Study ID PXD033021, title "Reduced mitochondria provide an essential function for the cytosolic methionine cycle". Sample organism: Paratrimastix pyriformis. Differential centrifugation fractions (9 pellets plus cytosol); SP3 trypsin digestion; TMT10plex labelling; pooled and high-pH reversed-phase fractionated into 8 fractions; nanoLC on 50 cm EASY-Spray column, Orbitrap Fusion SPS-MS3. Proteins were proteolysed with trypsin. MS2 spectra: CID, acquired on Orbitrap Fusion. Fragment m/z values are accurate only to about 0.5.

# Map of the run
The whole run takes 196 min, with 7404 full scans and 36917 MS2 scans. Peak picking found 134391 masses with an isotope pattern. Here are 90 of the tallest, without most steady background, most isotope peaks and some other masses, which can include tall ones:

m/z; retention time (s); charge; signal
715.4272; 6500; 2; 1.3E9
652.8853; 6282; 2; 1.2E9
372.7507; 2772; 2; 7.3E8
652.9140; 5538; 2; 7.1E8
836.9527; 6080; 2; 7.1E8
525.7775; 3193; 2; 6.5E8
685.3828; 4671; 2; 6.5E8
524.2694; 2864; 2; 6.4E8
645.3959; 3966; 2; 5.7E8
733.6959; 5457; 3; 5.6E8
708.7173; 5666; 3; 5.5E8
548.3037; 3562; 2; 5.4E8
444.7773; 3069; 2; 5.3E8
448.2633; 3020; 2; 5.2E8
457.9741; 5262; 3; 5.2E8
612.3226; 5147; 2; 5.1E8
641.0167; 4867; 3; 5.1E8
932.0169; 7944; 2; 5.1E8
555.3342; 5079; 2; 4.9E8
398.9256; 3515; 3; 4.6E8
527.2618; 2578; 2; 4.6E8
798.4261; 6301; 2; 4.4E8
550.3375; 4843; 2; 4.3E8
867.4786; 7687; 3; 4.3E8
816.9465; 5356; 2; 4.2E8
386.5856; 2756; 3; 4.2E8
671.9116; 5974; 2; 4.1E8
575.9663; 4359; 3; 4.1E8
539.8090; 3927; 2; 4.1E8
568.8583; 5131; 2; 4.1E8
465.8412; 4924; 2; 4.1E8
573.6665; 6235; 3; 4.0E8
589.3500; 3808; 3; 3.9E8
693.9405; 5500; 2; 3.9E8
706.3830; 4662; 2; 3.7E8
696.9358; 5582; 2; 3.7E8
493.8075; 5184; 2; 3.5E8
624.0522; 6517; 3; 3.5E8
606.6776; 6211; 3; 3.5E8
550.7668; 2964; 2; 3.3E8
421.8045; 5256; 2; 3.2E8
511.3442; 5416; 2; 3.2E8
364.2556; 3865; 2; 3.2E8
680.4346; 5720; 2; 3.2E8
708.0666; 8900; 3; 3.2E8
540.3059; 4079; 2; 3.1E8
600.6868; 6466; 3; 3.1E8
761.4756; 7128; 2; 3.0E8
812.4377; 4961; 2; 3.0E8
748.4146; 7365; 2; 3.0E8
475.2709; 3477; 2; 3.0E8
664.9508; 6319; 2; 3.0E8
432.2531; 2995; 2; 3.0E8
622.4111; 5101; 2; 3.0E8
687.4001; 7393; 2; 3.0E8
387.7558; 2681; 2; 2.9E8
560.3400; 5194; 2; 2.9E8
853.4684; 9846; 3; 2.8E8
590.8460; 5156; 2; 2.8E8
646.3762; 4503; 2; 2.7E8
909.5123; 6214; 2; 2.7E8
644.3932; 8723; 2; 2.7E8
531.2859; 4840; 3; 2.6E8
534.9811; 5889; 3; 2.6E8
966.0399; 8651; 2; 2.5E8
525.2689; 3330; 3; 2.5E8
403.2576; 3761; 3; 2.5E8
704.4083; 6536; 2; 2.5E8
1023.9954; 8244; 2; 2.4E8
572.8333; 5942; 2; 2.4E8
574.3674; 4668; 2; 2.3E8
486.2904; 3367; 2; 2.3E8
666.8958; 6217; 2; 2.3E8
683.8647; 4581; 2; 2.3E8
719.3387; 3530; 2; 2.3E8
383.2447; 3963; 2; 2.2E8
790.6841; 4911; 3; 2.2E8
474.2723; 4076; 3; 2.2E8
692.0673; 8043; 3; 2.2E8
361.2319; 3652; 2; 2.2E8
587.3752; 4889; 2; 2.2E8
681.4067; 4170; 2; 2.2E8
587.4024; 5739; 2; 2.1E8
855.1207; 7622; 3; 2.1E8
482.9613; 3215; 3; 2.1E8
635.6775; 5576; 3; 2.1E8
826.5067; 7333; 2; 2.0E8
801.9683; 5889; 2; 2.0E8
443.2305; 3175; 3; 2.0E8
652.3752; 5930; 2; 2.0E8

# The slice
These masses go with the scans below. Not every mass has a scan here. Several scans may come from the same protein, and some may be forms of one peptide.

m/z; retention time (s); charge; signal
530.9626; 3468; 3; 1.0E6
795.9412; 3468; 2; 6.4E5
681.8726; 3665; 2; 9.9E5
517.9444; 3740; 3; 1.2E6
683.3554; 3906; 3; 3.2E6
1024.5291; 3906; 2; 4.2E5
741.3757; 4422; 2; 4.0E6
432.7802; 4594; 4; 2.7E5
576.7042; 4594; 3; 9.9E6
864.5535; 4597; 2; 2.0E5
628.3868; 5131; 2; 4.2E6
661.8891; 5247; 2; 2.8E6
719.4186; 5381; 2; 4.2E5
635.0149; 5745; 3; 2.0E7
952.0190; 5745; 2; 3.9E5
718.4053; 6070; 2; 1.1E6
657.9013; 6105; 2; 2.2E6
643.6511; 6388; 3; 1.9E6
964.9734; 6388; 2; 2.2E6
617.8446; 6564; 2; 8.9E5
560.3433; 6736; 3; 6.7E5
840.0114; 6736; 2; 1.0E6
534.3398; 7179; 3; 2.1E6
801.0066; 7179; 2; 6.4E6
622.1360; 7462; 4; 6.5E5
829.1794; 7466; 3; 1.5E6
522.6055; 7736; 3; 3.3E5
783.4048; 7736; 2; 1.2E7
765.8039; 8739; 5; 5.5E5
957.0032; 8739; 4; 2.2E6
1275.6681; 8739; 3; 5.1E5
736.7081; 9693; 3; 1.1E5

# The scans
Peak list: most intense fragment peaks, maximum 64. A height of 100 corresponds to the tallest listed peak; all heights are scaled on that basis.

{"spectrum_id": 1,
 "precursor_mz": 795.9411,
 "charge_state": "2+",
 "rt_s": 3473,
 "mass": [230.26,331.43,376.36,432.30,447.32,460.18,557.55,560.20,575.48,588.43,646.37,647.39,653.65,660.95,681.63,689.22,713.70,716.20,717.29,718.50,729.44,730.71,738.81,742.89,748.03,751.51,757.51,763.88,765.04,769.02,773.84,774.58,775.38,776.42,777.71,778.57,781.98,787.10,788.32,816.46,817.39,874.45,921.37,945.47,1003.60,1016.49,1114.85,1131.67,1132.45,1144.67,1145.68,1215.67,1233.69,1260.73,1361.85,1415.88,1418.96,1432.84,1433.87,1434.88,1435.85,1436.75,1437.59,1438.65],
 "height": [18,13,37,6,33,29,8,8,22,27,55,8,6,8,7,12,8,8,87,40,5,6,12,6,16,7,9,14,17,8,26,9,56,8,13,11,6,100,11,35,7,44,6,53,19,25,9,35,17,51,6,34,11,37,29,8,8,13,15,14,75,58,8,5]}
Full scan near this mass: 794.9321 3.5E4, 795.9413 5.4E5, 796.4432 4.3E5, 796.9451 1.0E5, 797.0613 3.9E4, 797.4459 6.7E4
Labelled peaks: 376.36 -> y1 +K[TMT6plex] | 447.32 -> y2 +A | 575.48 -> y3 +Q | 646.37 -> y4 +A | 775.38 -> y5 +E | 874.45 -> y6 +V | 1003.60 -> y7 +E | 1131.67 -> y8 +Q | 1260.73 -> y9 +E | 331.43 -> b1 +[TMT6plex]-T | 460.18 -> b2 +E | 588.43 -> b3 +Q | 717.29 -> b4 +E | 816.46 -> b5 +V | 945.47 -> b6 +E | 1016.49 -> b7 +A | 1144.67 -> b8 +Q | 1215.67 -> b9 +A | 757.51 -> y5-H2O | 432.30 -> a2 | 560.20 -> a3 | 787.10 -> precursor-H2O++ | 647.39 -> y4 M+1 | 776.42 -> y5 M+1 | 817.39 -> b5 M+1 | 1145.68 -> b8 M+1
Candidates, best first:
- [TMT6plex]-TEQEVEAQAK[TMT6plex] | 0.99
Protein: DNA-directed RNA polymerase I subunit RPA49 (PAPYR_5341, A0ABQ8UHY2)

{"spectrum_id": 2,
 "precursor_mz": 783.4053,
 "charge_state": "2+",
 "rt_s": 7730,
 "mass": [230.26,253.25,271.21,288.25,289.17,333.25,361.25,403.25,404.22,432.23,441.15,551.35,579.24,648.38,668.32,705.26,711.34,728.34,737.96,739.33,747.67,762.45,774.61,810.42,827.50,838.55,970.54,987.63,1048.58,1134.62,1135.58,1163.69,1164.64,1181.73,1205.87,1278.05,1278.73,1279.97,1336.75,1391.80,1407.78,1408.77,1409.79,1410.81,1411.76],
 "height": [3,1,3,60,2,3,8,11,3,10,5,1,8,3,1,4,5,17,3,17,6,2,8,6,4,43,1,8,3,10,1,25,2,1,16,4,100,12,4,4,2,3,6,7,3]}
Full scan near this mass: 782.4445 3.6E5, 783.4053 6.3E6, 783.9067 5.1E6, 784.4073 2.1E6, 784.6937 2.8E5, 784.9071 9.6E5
Labelled peaks: 288.25 -> y2 +IR | 403.25 -> y3 +D | 728.34 -> y6 +PLD | 827.50 -> y7 +V | 987.63 -> y8 +C[Carbamidomethyl] | 1134.62 -> y9 +F | 1205.87 -> y10 +A | 361.25 -> b1 +[TMT6plex]-M | 432.23 -> b2 +A | 579.24 -> b3 +F | 739.33 -> b4 +C[Carbamidomethyl] | 838.55 -> b5 +V | 1048.58 -> b7 +PL | 1163.69 -> b8 +D | 1278.73 -> b9 +D | 1391.80 -> b10 +I | 271.21 -> y2-NH3 | 970.54 -> y8-NH3 | 333.25 -> a1 | 551.35 -> a3 | 774.61 -> precursor-H2O++ | 1135.58 -> y9 M+1 | 1164.64 -> b8 M+1
Candidates, best first:
- [TMT6plex]-MAFC[Carbamidomethyl]VPLDDIR | 0.99
Protein: Aspartate aminotransferase (PAPYR_10342, A0ABQ8U9X9)

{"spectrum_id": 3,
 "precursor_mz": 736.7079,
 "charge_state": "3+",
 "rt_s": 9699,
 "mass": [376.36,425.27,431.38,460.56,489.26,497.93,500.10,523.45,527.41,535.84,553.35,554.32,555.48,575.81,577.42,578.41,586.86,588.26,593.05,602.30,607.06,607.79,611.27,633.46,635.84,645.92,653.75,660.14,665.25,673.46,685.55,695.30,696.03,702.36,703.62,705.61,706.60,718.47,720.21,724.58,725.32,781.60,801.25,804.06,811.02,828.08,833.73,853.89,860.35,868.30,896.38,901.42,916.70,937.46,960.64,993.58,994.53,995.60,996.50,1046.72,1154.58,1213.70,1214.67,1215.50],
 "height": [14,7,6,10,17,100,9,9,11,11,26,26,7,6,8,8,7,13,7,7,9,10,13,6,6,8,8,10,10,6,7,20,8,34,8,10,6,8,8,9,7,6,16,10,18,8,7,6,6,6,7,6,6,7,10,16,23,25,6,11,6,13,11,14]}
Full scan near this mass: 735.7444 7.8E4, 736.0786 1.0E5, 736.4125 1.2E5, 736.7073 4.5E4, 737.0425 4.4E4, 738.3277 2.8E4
Labelled peaks: none made
Candidates, best first: unassigned

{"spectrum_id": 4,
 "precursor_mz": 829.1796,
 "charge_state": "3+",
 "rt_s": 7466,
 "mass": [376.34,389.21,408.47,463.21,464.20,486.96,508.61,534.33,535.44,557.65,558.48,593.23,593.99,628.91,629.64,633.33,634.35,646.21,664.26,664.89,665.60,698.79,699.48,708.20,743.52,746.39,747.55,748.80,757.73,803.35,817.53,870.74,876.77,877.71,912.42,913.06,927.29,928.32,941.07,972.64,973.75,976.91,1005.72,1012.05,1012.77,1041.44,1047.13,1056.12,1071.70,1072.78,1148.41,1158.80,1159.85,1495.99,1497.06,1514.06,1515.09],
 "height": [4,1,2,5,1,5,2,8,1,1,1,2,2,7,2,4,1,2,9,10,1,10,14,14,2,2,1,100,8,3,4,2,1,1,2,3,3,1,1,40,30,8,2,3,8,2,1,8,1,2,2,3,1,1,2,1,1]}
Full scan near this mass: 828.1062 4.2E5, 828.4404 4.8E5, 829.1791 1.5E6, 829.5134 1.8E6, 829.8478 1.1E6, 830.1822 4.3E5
Labelled peaks: 376.34 -> y1 +K[TMT6plex] | 463.21 -> y2 +S | 534.33 -> y3 +A | 633.33 -> y4 +V | 746.39 -> y5 +L | 972.64 -> y7 +PE | 486.96 -> y7++ | 1158.80 -> y9 +SV | 628.91 -> b8++ | 664.89 -> b9++ +A | 708.20 -> b10++ +S | 757.73 -> b11++ +V | 927.29 -> b14++ +PEL | 976.91 -> b15++ +V | 1012.05 -> b16++ +A | 1056.12 -> b17++ +S | 698.79 -> b10-H2O++ | 1497.06 -> b11-NH3 | 748.80 -> b11-H2O++ | 464.20 -> y2 M+1 | 535.44 -> y3 M+1 | 634.35 -> y4 M+1 | 747.55 -> y5 M+1 | 973.75 -> y7 M+1 | 1159.85 -> y9 M+1
Candidates, best first:
- [TMT6plex]-K[TMT6plex]IDTVVAAASVPELVASK[TMT6plex] | 0.99
Protein: DNA-directed RNA polymerase I subunit RPA49 (PAPYR_5341, A0ABQ8UHY2)

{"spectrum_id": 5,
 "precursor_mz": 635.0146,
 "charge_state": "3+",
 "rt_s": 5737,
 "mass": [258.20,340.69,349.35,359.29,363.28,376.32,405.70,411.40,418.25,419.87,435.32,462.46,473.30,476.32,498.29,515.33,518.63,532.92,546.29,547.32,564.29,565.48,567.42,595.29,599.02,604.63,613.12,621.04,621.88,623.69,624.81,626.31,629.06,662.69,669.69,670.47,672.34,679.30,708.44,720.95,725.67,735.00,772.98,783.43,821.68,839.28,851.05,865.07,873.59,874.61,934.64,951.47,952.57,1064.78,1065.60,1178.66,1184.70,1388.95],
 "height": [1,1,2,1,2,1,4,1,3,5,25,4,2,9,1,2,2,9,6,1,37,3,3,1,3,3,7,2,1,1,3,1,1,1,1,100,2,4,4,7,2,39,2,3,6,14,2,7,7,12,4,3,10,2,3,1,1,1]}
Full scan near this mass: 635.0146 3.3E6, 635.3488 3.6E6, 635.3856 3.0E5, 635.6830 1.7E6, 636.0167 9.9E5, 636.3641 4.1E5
Labelled peaks: 435.32 -> y3 +PYR | 564.29 -> y4 +E | 679.30 -> y5 +D | 839.28 -> y6 +C[Carbamidomethyl] | 952.57 -> y7 +L | 1065.60 -> y8 +I | 419.87 -> b5++ | 951.47 -> b6 +I | 476.32 -> b6++ | 532.92 -> b7++ +L | 613.12 -> b8++ +C[Carbamidomethyl] | 670.47 -> b9++ +D | 735.00 -> b10++ +E | 783.43 -> b11++ +P | 865.07 -> b12++ +Y | 418.25 -> y3-NH3 | 546.29 -> y4-H2O | 708.44 -> b4-NH3 | 547.32 -> y4-H2O M+1 | 565.48 -> y4 M+1
Candidates, best first:
- [TMT6plex]-ERPILILC[Carbamidomethyl]DEPYR | 0.99
Protein: Aspartate aminotransferase (PAPYR_10342, A0ABQ8U9X9)

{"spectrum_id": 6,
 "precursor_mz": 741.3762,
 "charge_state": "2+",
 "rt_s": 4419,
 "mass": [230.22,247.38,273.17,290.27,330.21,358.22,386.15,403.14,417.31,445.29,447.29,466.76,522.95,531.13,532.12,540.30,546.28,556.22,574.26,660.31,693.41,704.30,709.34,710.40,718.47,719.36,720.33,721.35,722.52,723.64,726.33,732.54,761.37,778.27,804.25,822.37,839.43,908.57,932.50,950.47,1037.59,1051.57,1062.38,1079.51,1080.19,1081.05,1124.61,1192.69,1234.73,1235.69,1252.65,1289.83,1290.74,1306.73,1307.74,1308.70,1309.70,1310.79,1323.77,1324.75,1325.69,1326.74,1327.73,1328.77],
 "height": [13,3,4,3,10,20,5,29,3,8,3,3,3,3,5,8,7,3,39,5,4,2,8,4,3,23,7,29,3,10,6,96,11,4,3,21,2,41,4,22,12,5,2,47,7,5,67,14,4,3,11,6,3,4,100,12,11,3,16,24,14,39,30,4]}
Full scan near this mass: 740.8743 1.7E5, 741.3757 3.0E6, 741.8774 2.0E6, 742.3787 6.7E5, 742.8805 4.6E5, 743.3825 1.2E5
Labelled peaks: 290.27 -> y2 +DR | 403.14 -> y3 +L | 532.12 -> y4 +E | 660.31 -> y5 +Q | 761.37 -> y6 +T | 908.57 -> y7 +F | 1037.59 -> y8 +E | 1124.61 -> y9 +S | 358.22 -> b1 +[TMT6plex]-Q | 445.29 -> b2 +S | 574.26 -> b3 +E | 721.35 -> b4 +F | 822.37 -> b5 +T | 950.47 -> b6 +Q | 1079.51 -> b7 +E | 1192.69 -> b8 +L | 1307.74 -> b9 +D | 273.17 -> y2-NH3 | 386.15 -> y3-NH3 | 556.22 -> b3-H2O | 704.30 -> b4-NH3 | 932.50 -> b6-H2O | 330.21 -> a1 | 417.31 -> a2 | 546.28 -> a3 | 693.41 -> a4 | 1051.57 -> a7 | 732.54 -> precursor-H2O++ | 722.52 -> b4 M+1 | 1308.70 -> b9 M+1
Candidates, best first:
- [TMT6plex]-QSEFTQELDR | 0.99
Protein: DNA-directed RNA polymerase I subunit RPA49 (PAPYR_5341, A0ABQ8UHY2)

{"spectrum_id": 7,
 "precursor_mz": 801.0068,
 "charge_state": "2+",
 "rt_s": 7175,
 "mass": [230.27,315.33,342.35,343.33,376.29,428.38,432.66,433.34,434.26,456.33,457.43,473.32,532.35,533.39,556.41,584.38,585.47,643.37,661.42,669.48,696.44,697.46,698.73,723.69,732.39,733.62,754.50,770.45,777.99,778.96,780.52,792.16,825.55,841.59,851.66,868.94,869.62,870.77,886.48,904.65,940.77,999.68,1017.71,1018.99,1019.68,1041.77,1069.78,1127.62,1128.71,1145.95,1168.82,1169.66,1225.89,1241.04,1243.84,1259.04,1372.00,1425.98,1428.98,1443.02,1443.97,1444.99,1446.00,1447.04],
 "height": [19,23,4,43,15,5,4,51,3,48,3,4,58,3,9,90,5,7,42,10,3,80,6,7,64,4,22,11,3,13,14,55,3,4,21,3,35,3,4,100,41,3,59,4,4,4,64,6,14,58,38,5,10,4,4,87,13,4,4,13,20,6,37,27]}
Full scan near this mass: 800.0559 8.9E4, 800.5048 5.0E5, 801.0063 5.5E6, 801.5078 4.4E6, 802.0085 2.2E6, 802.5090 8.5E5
Labelled peaks: 376.29 -> y1 +K[TMT6plex] | 433.34 -> y2 +G | 532.35 -> y3 +V | 661.42 -> y4 +E | 732.39 -> y5 +A | 904.65 -> y7 +TA | 1017.71 -> y8 +L | 1145.95 -> y9 +Q | 1259.04 -> y10 +L | 343.33 -> b1 +[TMT6plex]-I | 456.33 -> b2 +L | 584.38 -> b3 +Q | 697.46 -> b4 +L | 869.62 -> b6 +TA | 940.77 -> b7 +A | 1069.78 -> b8 +E | 1168.82 -> b9 +V | 1225.89 -> b10 +G | 643.37 -> y4-H2O | 886.48 -> y7-H2O | 999.68 -> y8-H2O | 1127.62 -> y9-H2O | 1128.71 -> y9-NH3 | 780.52 -> b5-H2O | 851.66 -> b6-H2O | 315.33 -> a1 | 428.38 -> a2 | 556.41 -> a3 | 669.48 -> a4 | 841.59 -> a6 | 1041.77 -> a8 | 792.16 -> precursor-H2O++ | 434.26 -> y2 M+1 | 457.43 -> b2 M+1 | 533.39 -> y3 M+1 | 585.47 -> b3 M+1 | 870.77 -> b6 M+1 | 1169.66 -> b9 M+1
Candidates, best first:
- [TMT6plex]-ILQLTAAEVGK[TMT6plex] | 0.99
Protein: DNA-directed RNA polymerase I subunit RPA49 (PAPYR_5341, A0ABQ8UHY2)

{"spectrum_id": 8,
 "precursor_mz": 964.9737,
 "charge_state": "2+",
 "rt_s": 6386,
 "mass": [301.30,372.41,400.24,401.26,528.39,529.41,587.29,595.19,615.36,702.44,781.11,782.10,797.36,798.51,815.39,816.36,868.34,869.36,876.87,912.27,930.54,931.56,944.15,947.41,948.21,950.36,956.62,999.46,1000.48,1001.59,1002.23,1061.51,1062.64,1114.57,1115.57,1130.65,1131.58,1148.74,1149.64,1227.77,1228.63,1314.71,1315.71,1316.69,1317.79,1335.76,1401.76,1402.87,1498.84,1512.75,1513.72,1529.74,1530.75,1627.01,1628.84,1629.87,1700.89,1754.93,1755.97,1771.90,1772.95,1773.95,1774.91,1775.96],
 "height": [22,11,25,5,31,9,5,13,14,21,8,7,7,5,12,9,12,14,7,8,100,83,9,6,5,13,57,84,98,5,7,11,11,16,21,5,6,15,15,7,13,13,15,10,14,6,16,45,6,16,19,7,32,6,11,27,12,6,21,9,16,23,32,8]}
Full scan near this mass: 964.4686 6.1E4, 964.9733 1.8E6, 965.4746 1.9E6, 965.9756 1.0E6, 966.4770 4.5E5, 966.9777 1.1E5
Labelled peaks: 595.19 -> y4 | 868.34 -> y6 +SW | 999.46 -> y7 +M | 1114.57 -> y8 +D | 1227.77 -> y9 +I | 1314.71 -> y10 +S | 1401.76 -> y11 +S | 1529.74 -> y12 +Q | 1628.84 -> y13 +V | 301.30 -> b1 +[TMT6plex]-A | 400.24 -> b2 +V | 528.39 -> b3 +Q | 615.36 -> b4 +S | 702.44 -> b5 +S | 930.54 -> b7 +ID | 1061.51 -> b8 +M | 1148.74 -> b9 +S | 1754.93 -> b13 | 1512.75 -> y12-NH3 | 1130.65 -> b9-H2O | 1131.58 -> b9-NH3 | 372.41 -> a2 | 587.29 -> a4 | 401.26 -> b2 M+1 | 529.41 -> b3 M+1
Candidates, best first:
- [TMT6plex]-AVQSSIDMSWYQER | 0.99
Protein: Aspartate aminotransferase (PAPYR_10342, A0ABQ8U9X9)

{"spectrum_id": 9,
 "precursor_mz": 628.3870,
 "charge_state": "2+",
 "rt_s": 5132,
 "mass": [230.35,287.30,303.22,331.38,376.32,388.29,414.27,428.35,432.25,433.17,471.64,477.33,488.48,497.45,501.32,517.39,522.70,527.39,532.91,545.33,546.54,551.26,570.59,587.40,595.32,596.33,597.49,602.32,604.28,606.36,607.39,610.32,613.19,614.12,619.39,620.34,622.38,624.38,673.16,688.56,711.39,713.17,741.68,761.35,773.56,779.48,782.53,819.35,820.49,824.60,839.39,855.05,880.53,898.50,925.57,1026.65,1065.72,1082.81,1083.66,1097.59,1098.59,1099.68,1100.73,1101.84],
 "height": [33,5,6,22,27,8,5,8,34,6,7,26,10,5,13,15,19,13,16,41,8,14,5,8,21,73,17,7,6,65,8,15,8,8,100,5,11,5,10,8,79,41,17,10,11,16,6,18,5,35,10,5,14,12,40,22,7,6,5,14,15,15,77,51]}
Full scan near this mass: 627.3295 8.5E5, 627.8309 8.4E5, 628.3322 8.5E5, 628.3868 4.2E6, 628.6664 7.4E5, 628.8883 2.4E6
Labelled peaks: 376.32 -> y1 +K[TMT6plex] | 477.33 -> y2 +T | 624.38 -> y3 +F | 711.39 -> y4 +S | 824.60 -> y5 +I | 925.57 -> y6 +T | 432.25 -> b2 +[TMT6plex]-TT | 545.33 -> b3 +I | 779.48 -> b5 +SF | 880.53 -> b6 +T | 606.36 -> y3-H2O | 414.27 -> b2-H2O | 527.39 -> b3-H2O | 303.22 -> a1 | 517.39 -> a3 | 619.39 -> precursor-H2O++ | 433.17 -> b2 M+1
Candidates, best first:
- [TMT6plex]-TTISFTK[TMT6plex] | 0.99
Protein: Structural maintenance of chromosomes protein 1 (PAPYR_10273, A0ABQ8UC62)

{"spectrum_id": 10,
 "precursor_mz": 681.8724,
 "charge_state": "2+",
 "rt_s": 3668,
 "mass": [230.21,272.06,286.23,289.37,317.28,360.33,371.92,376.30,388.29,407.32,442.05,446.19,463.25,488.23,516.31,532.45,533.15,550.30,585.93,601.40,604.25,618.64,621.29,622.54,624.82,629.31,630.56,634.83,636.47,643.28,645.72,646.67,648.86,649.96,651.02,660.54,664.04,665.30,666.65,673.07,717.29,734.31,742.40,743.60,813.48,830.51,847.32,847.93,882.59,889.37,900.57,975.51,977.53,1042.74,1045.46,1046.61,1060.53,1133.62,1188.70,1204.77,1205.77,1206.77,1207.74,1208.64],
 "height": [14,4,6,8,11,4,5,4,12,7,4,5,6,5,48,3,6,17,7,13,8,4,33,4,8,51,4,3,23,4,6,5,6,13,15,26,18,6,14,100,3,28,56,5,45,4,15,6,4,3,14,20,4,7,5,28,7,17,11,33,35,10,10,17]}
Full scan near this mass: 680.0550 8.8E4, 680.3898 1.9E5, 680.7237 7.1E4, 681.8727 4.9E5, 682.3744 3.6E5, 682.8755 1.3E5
Labelled peaks: 463.25 -> y3 +C[Carbamidomethyl]QR | 550.30 -> y4 +S | 621.29 -> y5 +A | 734.31 -> y6 +L | 847.32 -> y7 +L | 975.51 -> y8 +Q | 1046.61 -> y9 +A | 317.28 -> b1 +[TMT6plex]-S | 388.29 -> b2 +A | 516.31 -> b3 +Q | 629.31 -> b4 +L | 742.40 -> b5 +L | 813.48 -> b6 +A | 900.57 -> b7 +S | 1060.53 -> b8 +C[Carbamidomethyl] | 1188.70 -> b9 +Q | 286.23 -> y2-NH3 | 446.19 -> y3-NH3 | 533.15 -> y4-NH3 | 604.25 -> y5-NH3 | 717.29 -> y6-NH3 | 830.51 -> y7-NH3 | 882.59 -> b7-H2O | 360.33 -> a2 | 601.40 -> a4 | 673.07 -> precursor-H2O++
Candidates, best first:
- [TMT6plex]-SAQLLASC[Carbamidomethyl]QR | 0.99
Protein: Multidrug resistance-associated protein (PAPYR_4695, A0ABQ8URN4)

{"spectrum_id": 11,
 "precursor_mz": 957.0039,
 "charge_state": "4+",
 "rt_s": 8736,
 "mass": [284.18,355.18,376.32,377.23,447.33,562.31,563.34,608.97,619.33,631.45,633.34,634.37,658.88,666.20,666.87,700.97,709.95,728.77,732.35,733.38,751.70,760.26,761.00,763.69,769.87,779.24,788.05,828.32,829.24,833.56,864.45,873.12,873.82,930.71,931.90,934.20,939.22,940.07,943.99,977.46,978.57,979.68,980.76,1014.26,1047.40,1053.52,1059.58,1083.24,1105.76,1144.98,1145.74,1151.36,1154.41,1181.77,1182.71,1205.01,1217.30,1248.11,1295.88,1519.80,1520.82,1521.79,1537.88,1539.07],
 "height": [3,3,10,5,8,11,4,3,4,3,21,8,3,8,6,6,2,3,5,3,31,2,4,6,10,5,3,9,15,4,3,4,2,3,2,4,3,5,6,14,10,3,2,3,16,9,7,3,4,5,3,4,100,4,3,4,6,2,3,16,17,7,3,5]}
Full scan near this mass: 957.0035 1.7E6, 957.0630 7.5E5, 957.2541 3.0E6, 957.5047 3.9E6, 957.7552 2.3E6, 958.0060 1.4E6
Labelled peaks: 376.32 -> y1 +K[TMT6plex] | 447.33 -> y2 +A | 562.31 -> y3 +D | 633.34 -> y4 +A | 732.35 -> y5 +V | 833.56 -> y6 +T | 864.45 -> b6 | 977.46 -> b7 +L | 1519.80 -> b13 | 563.34 -> y3 M+1 | 733.38 -> y5 M+1 | 978.57 -> b7 M+1 | 1520.82 -> b13 M+1
Candidates, best first:
- [TMT6plex]-GTVFDDLPADASTPPSIPQEEAPVAVSATVADAK[TMT6plex] | 0.90
Protein: FYR N-terminal domain-containing protein (PAPYR_10610, A0ABQ8U5L4)

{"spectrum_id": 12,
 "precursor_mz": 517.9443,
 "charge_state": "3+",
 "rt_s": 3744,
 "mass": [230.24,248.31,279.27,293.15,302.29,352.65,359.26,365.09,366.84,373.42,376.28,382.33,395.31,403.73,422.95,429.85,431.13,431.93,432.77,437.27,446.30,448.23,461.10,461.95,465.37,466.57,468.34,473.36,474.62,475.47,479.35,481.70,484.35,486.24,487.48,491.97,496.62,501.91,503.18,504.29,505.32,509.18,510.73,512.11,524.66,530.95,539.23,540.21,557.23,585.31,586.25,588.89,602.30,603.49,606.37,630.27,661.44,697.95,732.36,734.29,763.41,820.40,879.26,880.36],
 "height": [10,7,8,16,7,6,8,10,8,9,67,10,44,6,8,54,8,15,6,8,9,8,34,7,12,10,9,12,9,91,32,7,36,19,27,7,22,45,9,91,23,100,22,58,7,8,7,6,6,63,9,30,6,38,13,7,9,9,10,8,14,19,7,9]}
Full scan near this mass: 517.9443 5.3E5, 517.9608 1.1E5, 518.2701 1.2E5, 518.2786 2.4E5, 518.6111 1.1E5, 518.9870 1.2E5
Labelled peaks: 376.28 -> y1 +K[TMT6plex] | 504.29 -> y2 +Q | 603.49 -> y3 +V | 302.29 -> y3++ | 763.41 -> y4 +C[Carbamidomethyl] | 382.33 -> y4++ | 820.40 -> y5 +G | 484.35 -> y6++ +F | 448.23 -> b2 +[TMT6plex]-MS | 585.31 -> b3 +H | 293.15 -> b3++ | 732.36 -> b4 +F | 366.84 -> b4++ | 395.31 -> b5++ +G | 475.47 -> b6++ +C[Carbamidomethyl] | 524.66 -> b7++ +V | 588.89 -> b8++ +Q | 359.26 -> y1-NH3 | 557.23 -> a3 | 512.11 -> precursor-H2O+++ | 505.32 -> y2 M+1 | 586.25 -> b3 M+1
Candidates, best first:
- [TMT6plex]-MSHFGC[Carbamidomethyl]VQK[TMT6plex] | 0.99
Protein: Aspartate aminotransferase (PAPYR_10342, A0ABQ8U9X9)

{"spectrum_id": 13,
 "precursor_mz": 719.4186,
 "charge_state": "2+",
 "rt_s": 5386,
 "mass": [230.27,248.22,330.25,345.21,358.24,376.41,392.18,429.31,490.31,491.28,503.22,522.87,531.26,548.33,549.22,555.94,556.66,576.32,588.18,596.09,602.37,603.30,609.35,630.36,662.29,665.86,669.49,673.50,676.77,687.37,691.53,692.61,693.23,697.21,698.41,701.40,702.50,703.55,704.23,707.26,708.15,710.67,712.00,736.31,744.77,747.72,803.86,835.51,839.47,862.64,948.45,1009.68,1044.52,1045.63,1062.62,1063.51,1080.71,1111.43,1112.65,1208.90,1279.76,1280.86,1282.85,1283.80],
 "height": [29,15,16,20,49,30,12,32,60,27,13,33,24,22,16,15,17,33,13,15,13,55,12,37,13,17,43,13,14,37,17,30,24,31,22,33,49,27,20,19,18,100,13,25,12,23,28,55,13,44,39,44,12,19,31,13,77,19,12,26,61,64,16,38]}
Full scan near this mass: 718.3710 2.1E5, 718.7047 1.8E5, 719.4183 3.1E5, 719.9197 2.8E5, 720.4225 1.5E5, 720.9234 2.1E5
Labelled peaks: 376.41 -> y1 +K[TMT6plex] | 490.31 -> y2 +N | 603.30 -> y3 +I | 702.50 -> y4 +V | 862.64 -> y5 +C[Carbamidomethyl] | 1009.68 -> y6 +F | 1080.71 -> y7 +A | 358.24 -> b1 +[TMT6plex]-Q | 429.31 -> b2 +A | 576.32 -> b3 +F | 736.31 -> b4 +C[Carbamidomethyl] | 835.51 -> b5 +V | 948.45 -> b6 +I | 1062.62 -> b7 +N | 1044.52 -> b7-H2O | 1045.63 -> b7-NH3 | 330.25 -> a1 | 548.33 -> a3 | 710.67 -> precursor-H2O++ | 703.55 -> y4 M+1 | 1063.51 -> b7 M+1
Candidates, best first:
- [TMT6plex]-QAFC[Carbamidomethyl]VINK[TMT6plex] | 0.99
Protein: Uncharacterized protein (PAPYR_3124, A0ABQ8UMV0)

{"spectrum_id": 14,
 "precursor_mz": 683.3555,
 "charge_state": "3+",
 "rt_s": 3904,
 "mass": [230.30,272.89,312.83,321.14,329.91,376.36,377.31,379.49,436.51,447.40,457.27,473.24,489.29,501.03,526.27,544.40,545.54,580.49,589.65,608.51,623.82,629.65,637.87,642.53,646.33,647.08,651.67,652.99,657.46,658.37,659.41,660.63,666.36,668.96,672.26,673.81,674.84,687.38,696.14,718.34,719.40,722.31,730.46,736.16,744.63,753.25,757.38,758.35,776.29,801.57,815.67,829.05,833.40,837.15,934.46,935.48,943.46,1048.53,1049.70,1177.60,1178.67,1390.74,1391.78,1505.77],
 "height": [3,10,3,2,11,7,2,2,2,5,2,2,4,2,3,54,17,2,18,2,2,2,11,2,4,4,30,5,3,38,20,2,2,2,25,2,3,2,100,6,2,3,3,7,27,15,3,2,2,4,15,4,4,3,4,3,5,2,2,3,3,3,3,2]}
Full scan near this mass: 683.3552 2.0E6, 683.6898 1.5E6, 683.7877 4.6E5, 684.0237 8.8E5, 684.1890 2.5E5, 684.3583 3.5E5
Labelled peaks: 376.36 -> y1 +K[TMT6plex] | 447.40 -> y2 +A | 544.40 -> y3 +P | 272.89 -> y3++ | 658.37 -> y4 +N | 329.91 -> y4++ | 757.38 -> y5 +V | 379.49 -> y5++ | 489.29 -> b2 +[TMT6plex]-C[Carbamidomethyl]V | 718.34 -> b4 +TQ | 833.40 -> b5 +D | 934.46 -> b6 +T | 1048.53 -> b7 +N | 1177.60 -> b8 +E | 589.65 -> b8++ | 646.33 -> b9++ +N | 1390.74 -> b10 +V | 696.14 -> b10++ | 753.25 -> b11++ +N | 801.57 -> b12++ +P | 837.15 -> b13++ +A | 377.31 -> y1 M+1 | 545.54 -> y3 M+1 | 659.41 -> y4 M+1 | 719.40 -> b4 M+1 | 935.48 -> b6 M+1 | 1178.67 -> b8 M+1
Candidates, best first:
- [TMT6plex]-C[Carbamidomethyl]VTQDTNENVNPAK[TMT6plex] | 0.99
Protein: Uncharacterized protein (PAPYR_3124, A0ABQ8UMV0)

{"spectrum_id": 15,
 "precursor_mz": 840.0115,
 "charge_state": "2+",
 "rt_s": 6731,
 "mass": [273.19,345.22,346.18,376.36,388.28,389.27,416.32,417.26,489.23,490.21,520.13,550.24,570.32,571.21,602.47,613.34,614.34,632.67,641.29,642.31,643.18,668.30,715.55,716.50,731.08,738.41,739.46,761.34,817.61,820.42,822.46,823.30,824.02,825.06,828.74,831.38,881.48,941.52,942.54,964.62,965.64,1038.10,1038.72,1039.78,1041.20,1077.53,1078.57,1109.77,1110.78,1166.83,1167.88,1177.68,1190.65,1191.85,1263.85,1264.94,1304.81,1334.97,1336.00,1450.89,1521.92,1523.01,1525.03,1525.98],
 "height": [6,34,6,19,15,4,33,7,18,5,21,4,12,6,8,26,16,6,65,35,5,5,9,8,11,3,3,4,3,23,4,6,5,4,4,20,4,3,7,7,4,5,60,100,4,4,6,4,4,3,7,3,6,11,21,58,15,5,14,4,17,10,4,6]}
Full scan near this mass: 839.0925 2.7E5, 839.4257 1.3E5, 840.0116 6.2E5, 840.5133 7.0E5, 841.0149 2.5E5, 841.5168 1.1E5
Labelled peaks: 376.36 -> y1 +K[TMT6plex] | 489.23 -> y2 +L | 602.47 -> y3 +I | 715.55 -> y4 +L | 941.52 -> y6 +PE | 1038.72 -> y7 +P | 520.13 -> y7++ | 1109.77 -> y8 +A | 1166.83 -> y9 +G | 1263.85 -> y10 +P | 1334.97 -> y11 +A | 345.22 -> b1 +[TMT6plex]-D | 416.32 -> b2 +A | 570.32 -> b4 +PG | 641.29 -> b5 +A | 738.41 -> b6 +P | 964.62 -> b8 +PE | 1077.53 -> b9 +L | 1190.65 -> b10 +I | 817.61 -> b7-H2O | 388.28 -> a2 | 613.34 -> a5 | 417.26 -> b2 M+1 | 490.21 -> y2 M+1 | 571.21 -> b4 M+1 | 642.31 -> b5 M+1 | 965.64 -> b8 M+1
Candidates, best first:
- [TMT6plex]-DAPGAPPELILK[TMT6plex] | 0.99
Protein: Battenin (PAPYR_4760, A0ABQ8ULC4)

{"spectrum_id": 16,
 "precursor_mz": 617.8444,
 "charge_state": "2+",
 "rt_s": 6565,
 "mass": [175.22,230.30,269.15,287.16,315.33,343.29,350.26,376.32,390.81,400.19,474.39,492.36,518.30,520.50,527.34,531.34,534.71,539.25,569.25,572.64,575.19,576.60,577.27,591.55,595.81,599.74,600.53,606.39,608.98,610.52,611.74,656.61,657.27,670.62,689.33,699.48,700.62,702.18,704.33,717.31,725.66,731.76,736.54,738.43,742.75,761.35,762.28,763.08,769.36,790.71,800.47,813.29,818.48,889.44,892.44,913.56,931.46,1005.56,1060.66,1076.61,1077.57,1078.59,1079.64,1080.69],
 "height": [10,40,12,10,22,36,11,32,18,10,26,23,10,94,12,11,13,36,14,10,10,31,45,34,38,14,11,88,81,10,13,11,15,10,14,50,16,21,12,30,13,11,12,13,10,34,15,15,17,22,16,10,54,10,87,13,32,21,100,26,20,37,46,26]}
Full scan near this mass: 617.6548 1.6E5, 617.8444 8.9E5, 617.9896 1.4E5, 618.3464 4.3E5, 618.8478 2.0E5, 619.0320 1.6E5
Labelled peaks: 175.22 -> y1 +R | 518.30 -> y4 +TIE | 704.33 -> y5 +W | 761.35 -> y6 +G | 892.44 -> y7 +M | 343.29 -> b1 +[TMT6plex]-I | 474.39 -> b2 +M | 531.34 -> b3 +G | 717.31 -> b4 +W | 818.48 -> b5 +T | 931.46 -> b6 +I | 1060.66 -> b7 +E | 287.16 -> y2-NH3 | 400.19 -> y3-NH3 | 699.48 -> b4-H2O | 800.47 -> b5-H2O | 913.56 -> b6-H2O | 315.33 -> a1 | 608.98 -> precursor-H2O++ | 700.62 -> b4-H2O M+1 | 762.28 -> y6 M+1
Candidates, best first:
- [TMT6plex]-IMGWTIER | 0.98
Protein: GTP cyclohydrolase 1 type 2 (PAPYR_2829, A0ABQ8UP69)

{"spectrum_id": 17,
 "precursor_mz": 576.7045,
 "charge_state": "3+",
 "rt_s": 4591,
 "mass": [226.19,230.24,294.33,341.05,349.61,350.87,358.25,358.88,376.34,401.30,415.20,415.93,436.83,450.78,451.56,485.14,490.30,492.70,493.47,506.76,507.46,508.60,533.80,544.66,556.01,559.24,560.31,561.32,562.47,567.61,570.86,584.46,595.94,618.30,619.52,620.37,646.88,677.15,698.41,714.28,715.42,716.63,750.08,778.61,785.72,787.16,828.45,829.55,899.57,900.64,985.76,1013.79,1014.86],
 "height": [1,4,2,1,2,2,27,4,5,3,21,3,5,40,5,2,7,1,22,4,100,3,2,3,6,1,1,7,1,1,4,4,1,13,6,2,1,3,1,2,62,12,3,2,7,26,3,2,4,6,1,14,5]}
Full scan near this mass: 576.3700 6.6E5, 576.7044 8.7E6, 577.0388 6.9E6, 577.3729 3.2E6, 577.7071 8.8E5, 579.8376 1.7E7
Labelled peaks: 376.34 -> y1 +K[TMT6plex] | 490.30 -> y2 +N | 561.32 -> y3 +A | 618.30 -> y4 +G | 715.42 -> y5 +P | 828.45 -> y6 +L | 899.57 -> y7 +A | 294.33 -> b1++ +[TMT6plex]-K[TMT6plex] | 350.87 -> b2++ +L | 900.64 -> b4 +EA | 1013.79 -> b5 +L | 507.46 -> b5++ | 556.01 -> b6++ +P | 584.46 -> b7++ +G | 677.15 -> b9++ +AN | 358.25 -> y5++ or y1-H2O | 415.20 -> b3++ or y6++ | 562.47 -> y3 M+1 | 1014.86 -> b5 M+1
Candidates, best first:
- [TMT6plex]-K[TMT6plex]LEALPGANK[TMT6plex] | 0.99
Protein: FYR N-terminal domain-containing protein (PAPYR_10610, A0ABQ8U5L4)

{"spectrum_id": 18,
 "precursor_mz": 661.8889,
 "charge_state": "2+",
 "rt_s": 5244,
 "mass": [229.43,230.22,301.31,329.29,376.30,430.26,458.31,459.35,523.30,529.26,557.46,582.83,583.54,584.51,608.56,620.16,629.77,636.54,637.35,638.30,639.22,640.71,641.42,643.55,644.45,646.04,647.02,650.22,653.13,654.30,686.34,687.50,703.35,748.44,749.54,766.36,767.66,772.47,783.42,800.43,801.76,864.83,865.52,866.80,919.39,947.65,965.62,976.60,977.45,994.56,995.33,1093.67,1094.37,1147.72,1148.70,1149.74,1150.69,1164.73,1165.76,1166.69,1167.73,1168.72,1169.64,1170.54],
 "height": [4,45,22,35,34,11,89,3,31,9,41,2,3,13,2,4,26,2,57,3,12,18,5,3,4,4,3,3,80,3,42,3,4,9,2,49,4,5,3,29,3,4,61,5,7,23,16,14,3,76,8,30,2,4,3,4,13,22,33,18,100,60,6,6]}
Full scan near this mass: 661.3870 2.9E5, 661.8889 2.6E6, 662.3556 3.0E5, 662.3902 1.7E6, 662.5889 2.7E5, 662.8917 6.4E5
Labelled peaks: 376.30 -> y1 +K[TMT6plex] | 523.30 -> y2 +F | 637.35 -> y3 +N | 766.36 -> y4 +E | 865.52 -> y5 +V | 994.56 -> y6 +E | 329.29 -> b1 +[TMT6plex]-V | 458.31 -> b2 +E | 557.46 -> b3 +V | 686.34 -> b4 +E | 800.43 -> b5 +N | 947.65 -> b6 +F | 748.44 -> y4-H2O | 976.60 -> y6-H2O | 783.42 -> b5-NH3 | 301.31 -> a1 | 430.26 -> a2 | 529.26 -> a3 | 772.47 -> a5 | 653.13 -> precursor-H2O++ | 459.35 -> b2 M+1 | 638.30 -> y3 M+1 | 687.50 -> b4 M+1 | 749.54 -> y4-H2O M+1
Candidates, best first:
- [TMT6plex]-VEVENFK[TMT6plex] | 0.99
Protein: Structural maintenance of chromosomes protein 1 (PAPYR_10273, A0ABQ8UC62)

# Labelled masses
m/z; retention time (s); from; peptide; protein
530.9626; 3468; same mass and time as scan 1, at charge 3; [TMT6plex]-TEQEVEAQAK[TMT6plex]; DNA-directed RNA polymerase I subunit RPA49 (A0ABQ8UHY2)
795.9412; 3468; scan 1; [TMT6plex]-TEQEVEAQAK[TMT6plex]; DNA-directed RNA polymerase I subunit RPA49 (A0ABQ8UHY2)
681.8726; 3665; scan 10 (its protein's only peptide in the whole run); [TMT6plex]-SAQLLASC[Carbamidomethyl]QR; Multidrug resistance-associated protein (A0ABQ8URN4) (rests on one peptide)
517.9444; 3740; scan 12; [TMT6plex]-MSHFGC[Carbamidomethyl]VQK[TMT6plex]; Aspartate aminotransferase (A0ABQ8U9X9)
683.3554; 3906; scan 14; [TMT6plex]-C[Carbamidomethyl]VTQDTNENVNPAK[TMT6plex]; Uncharacterized protein (A0ABQ8UMV0)
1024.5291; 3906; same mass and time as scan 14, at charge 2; [TMT6plex]-C[Carbamidomethyl]VTQDTNENVNPAK[TMT6plex]; Uncharacterized protein (A0ABQ8UMV0)
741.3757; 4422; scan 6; [TMT6plex]-QSEFTQELDR; DNA-directed RNA polymerase I subunit RPA49 (A0ABQ8UHY2)
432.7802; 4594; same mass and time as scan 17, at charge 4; [TMT6plex]-K[TMT6plex]LEALPGANK[TMT6plex]; FYR N-terminal domain-containing protein (A0ABQ8U5L4)
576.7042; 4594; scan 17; [TMT6plex]-K[TMT6plex]LEALPGANK[TMT6plex]; FYR N-terminal domain-containing protein (A0ABQ8U5L4)
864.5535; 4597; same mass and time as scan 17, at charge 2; [TMT6plex]-K[TMT6plex]LEALPGANK[TMT6plex]; FYR N-terminal domain-containing protein (A0ABQ8U5L4)
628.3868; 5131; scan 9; [TMT6plex]-TTISFTK[TMT6plex]; Structural maintenance of chromosomes protein 1 (A0ABQ8UC62)
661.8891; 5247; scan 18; [TMT6plex]-VEVENFK[TMT6plex]; Structural maintenance of chromosomes protein 1 (A0ABQ8UC62)
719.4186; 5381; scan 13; [TMT6plex]-QAFC[Carbamidomethyl]VINK[TMT6plex]; Uncharacterized protein (A0ABQ8UMV0)
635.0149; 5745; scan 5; [TMT6plex]-ERPILILC[Carbamidomethyl]DEPYR; Aspartate aminotransferase (A0ABQ8U9X9)
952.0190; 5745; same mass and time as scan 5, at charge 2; [TMT6plex]-ERPILILC[Carbamidomethyl]DEPYR; Aspartate aminotransferase (A0ABQ8U9X9)
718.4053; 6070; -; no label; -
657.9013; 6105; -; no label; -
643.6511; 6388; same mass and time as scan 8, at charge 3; [TMT6plex]-AVQSSIDMSWYQER; Aspartate aminotransferase (A0ABQ8U9X9)
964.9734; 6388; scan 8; [TMT6plex]-AVQSSIDMSWYQER; Aspartate aminotransferase (A0ABQ8U9X9)
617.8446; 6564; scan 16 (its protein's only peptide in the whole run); [TMT6plex]-IMGWTIER; GTP cyclohydrolase 1 type 2 (A0ABQ8UP69) (rests on one peptide)
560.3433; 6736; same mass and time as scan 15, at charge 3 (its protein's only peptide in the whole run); [TMT6plex]-DAPGAPPELILK[TMT6plex]; Battenin (A0ABQ8ULC4) (rests on one peptide)
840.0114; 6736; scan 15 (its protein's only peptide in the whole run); [TMT6plex]-DAPGAPPELILK[TMT6plex]; Battenin (A0ABQ8ULC4) (rests on one peptide)
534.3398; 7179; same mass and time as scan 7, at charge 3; [TMT6plex]-ILQLTAAEVGK[TMT6plex]; DNA-directed RNA polymerase I subunit RPA49 (A0ABQ8UHY2)
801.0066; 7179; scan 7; [TMT6plex]-ILQLTAAEVGK[TMT6plex]; DNA-directed RNA polymerase I subunit RPA49 (A0ABQ8UHY2)
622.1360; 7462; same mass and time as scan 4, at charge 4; [TMT6plex]-K[TMT6plex]IDTVVAAASVPELVASK[TMT6plex]; DNA-directed RNA polymerase I subunit RPA49 (A0ABQ8UHY2)
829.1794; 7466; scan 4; [TMT6plex]-K[TMT6plex]IDTVVAAASVPELVASK[TMT6plex]; DNA-directed RNA polymerase I subunit RPA49 (A0ABQ8UHY2)
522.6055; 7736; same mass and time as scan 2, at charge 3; [TMT6plex]-MAFC[Carbamidomethyl]VPLDDIR; Aspartate aminotransferase (A0ABQ8U9X9)
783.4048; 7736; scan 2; [TMT6plex]-MAFC[Carbamidomethyl]VPLDDIR; Aspartate aminotransferase (A0ABQ8U9X9)
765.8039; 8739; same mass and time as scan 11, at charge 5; [TMT6plex]-GTVFDDLPADASTPPSIPQEEAPVAVSATVADAK[TMT6plex]; FYR N-terminal domain-containing protein (A0ABQ8U5L4)
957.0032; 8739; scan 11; [TMT6plex]-GTVFDDLPADASTPPSIPQEEAPVAVSATVADAK[TMT6plex]; FYR N-terminal domain-containing protein (A0ABQ8U5L4)
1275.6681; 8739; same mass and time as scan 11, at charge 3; [TMT6plex]-GTVFDDLPADASTPPSIPQEEAPVAVSATVADAK[TMT6plex]; FYR N-terminal domain-containing protein (A0ABQ8U5L4)
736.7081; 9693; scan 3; no label; -

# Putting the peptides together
- Scans 1, 4, 6 and 7: 4 peptides of DNA-directed RNA polymerase I subunit RPA49 (PAPYR_5341, A0ABQ8UHY2). These scans cover residues 112-121, 156-183 and 224-234 of its 484 residues.
- Scans 2, 5, 8 and 12: 4 peptides of Aspartate aminotransferase (PAPYR_10342, A0ABQ8U9X9). These scans cover residues 141-149, 208-220, 297-310 and 372-382 of its 414 residues.
- Scans 9 and 18: 2 peptides of Structural maintenance of chromosomes protein 1 (PAPYR_10273, A0ABQ8UC62). These scans cover residues 8-14 and 188-194 of its 298 residues.
- Scans 11 and 17: 2 peptides of FYR N-terminal domain-containing protein (PAPYR_10610, A0ABQ8U5L4). These scans cover residues 28-61 and 258-267 of its 283 residues.
- Scans 13 and 14: 2 peptides of Uncharacterized protein (PAPYR_3124, A0ABQ8UMV0). These scans cover residues 24-31 and 34-47 of its 130 residues.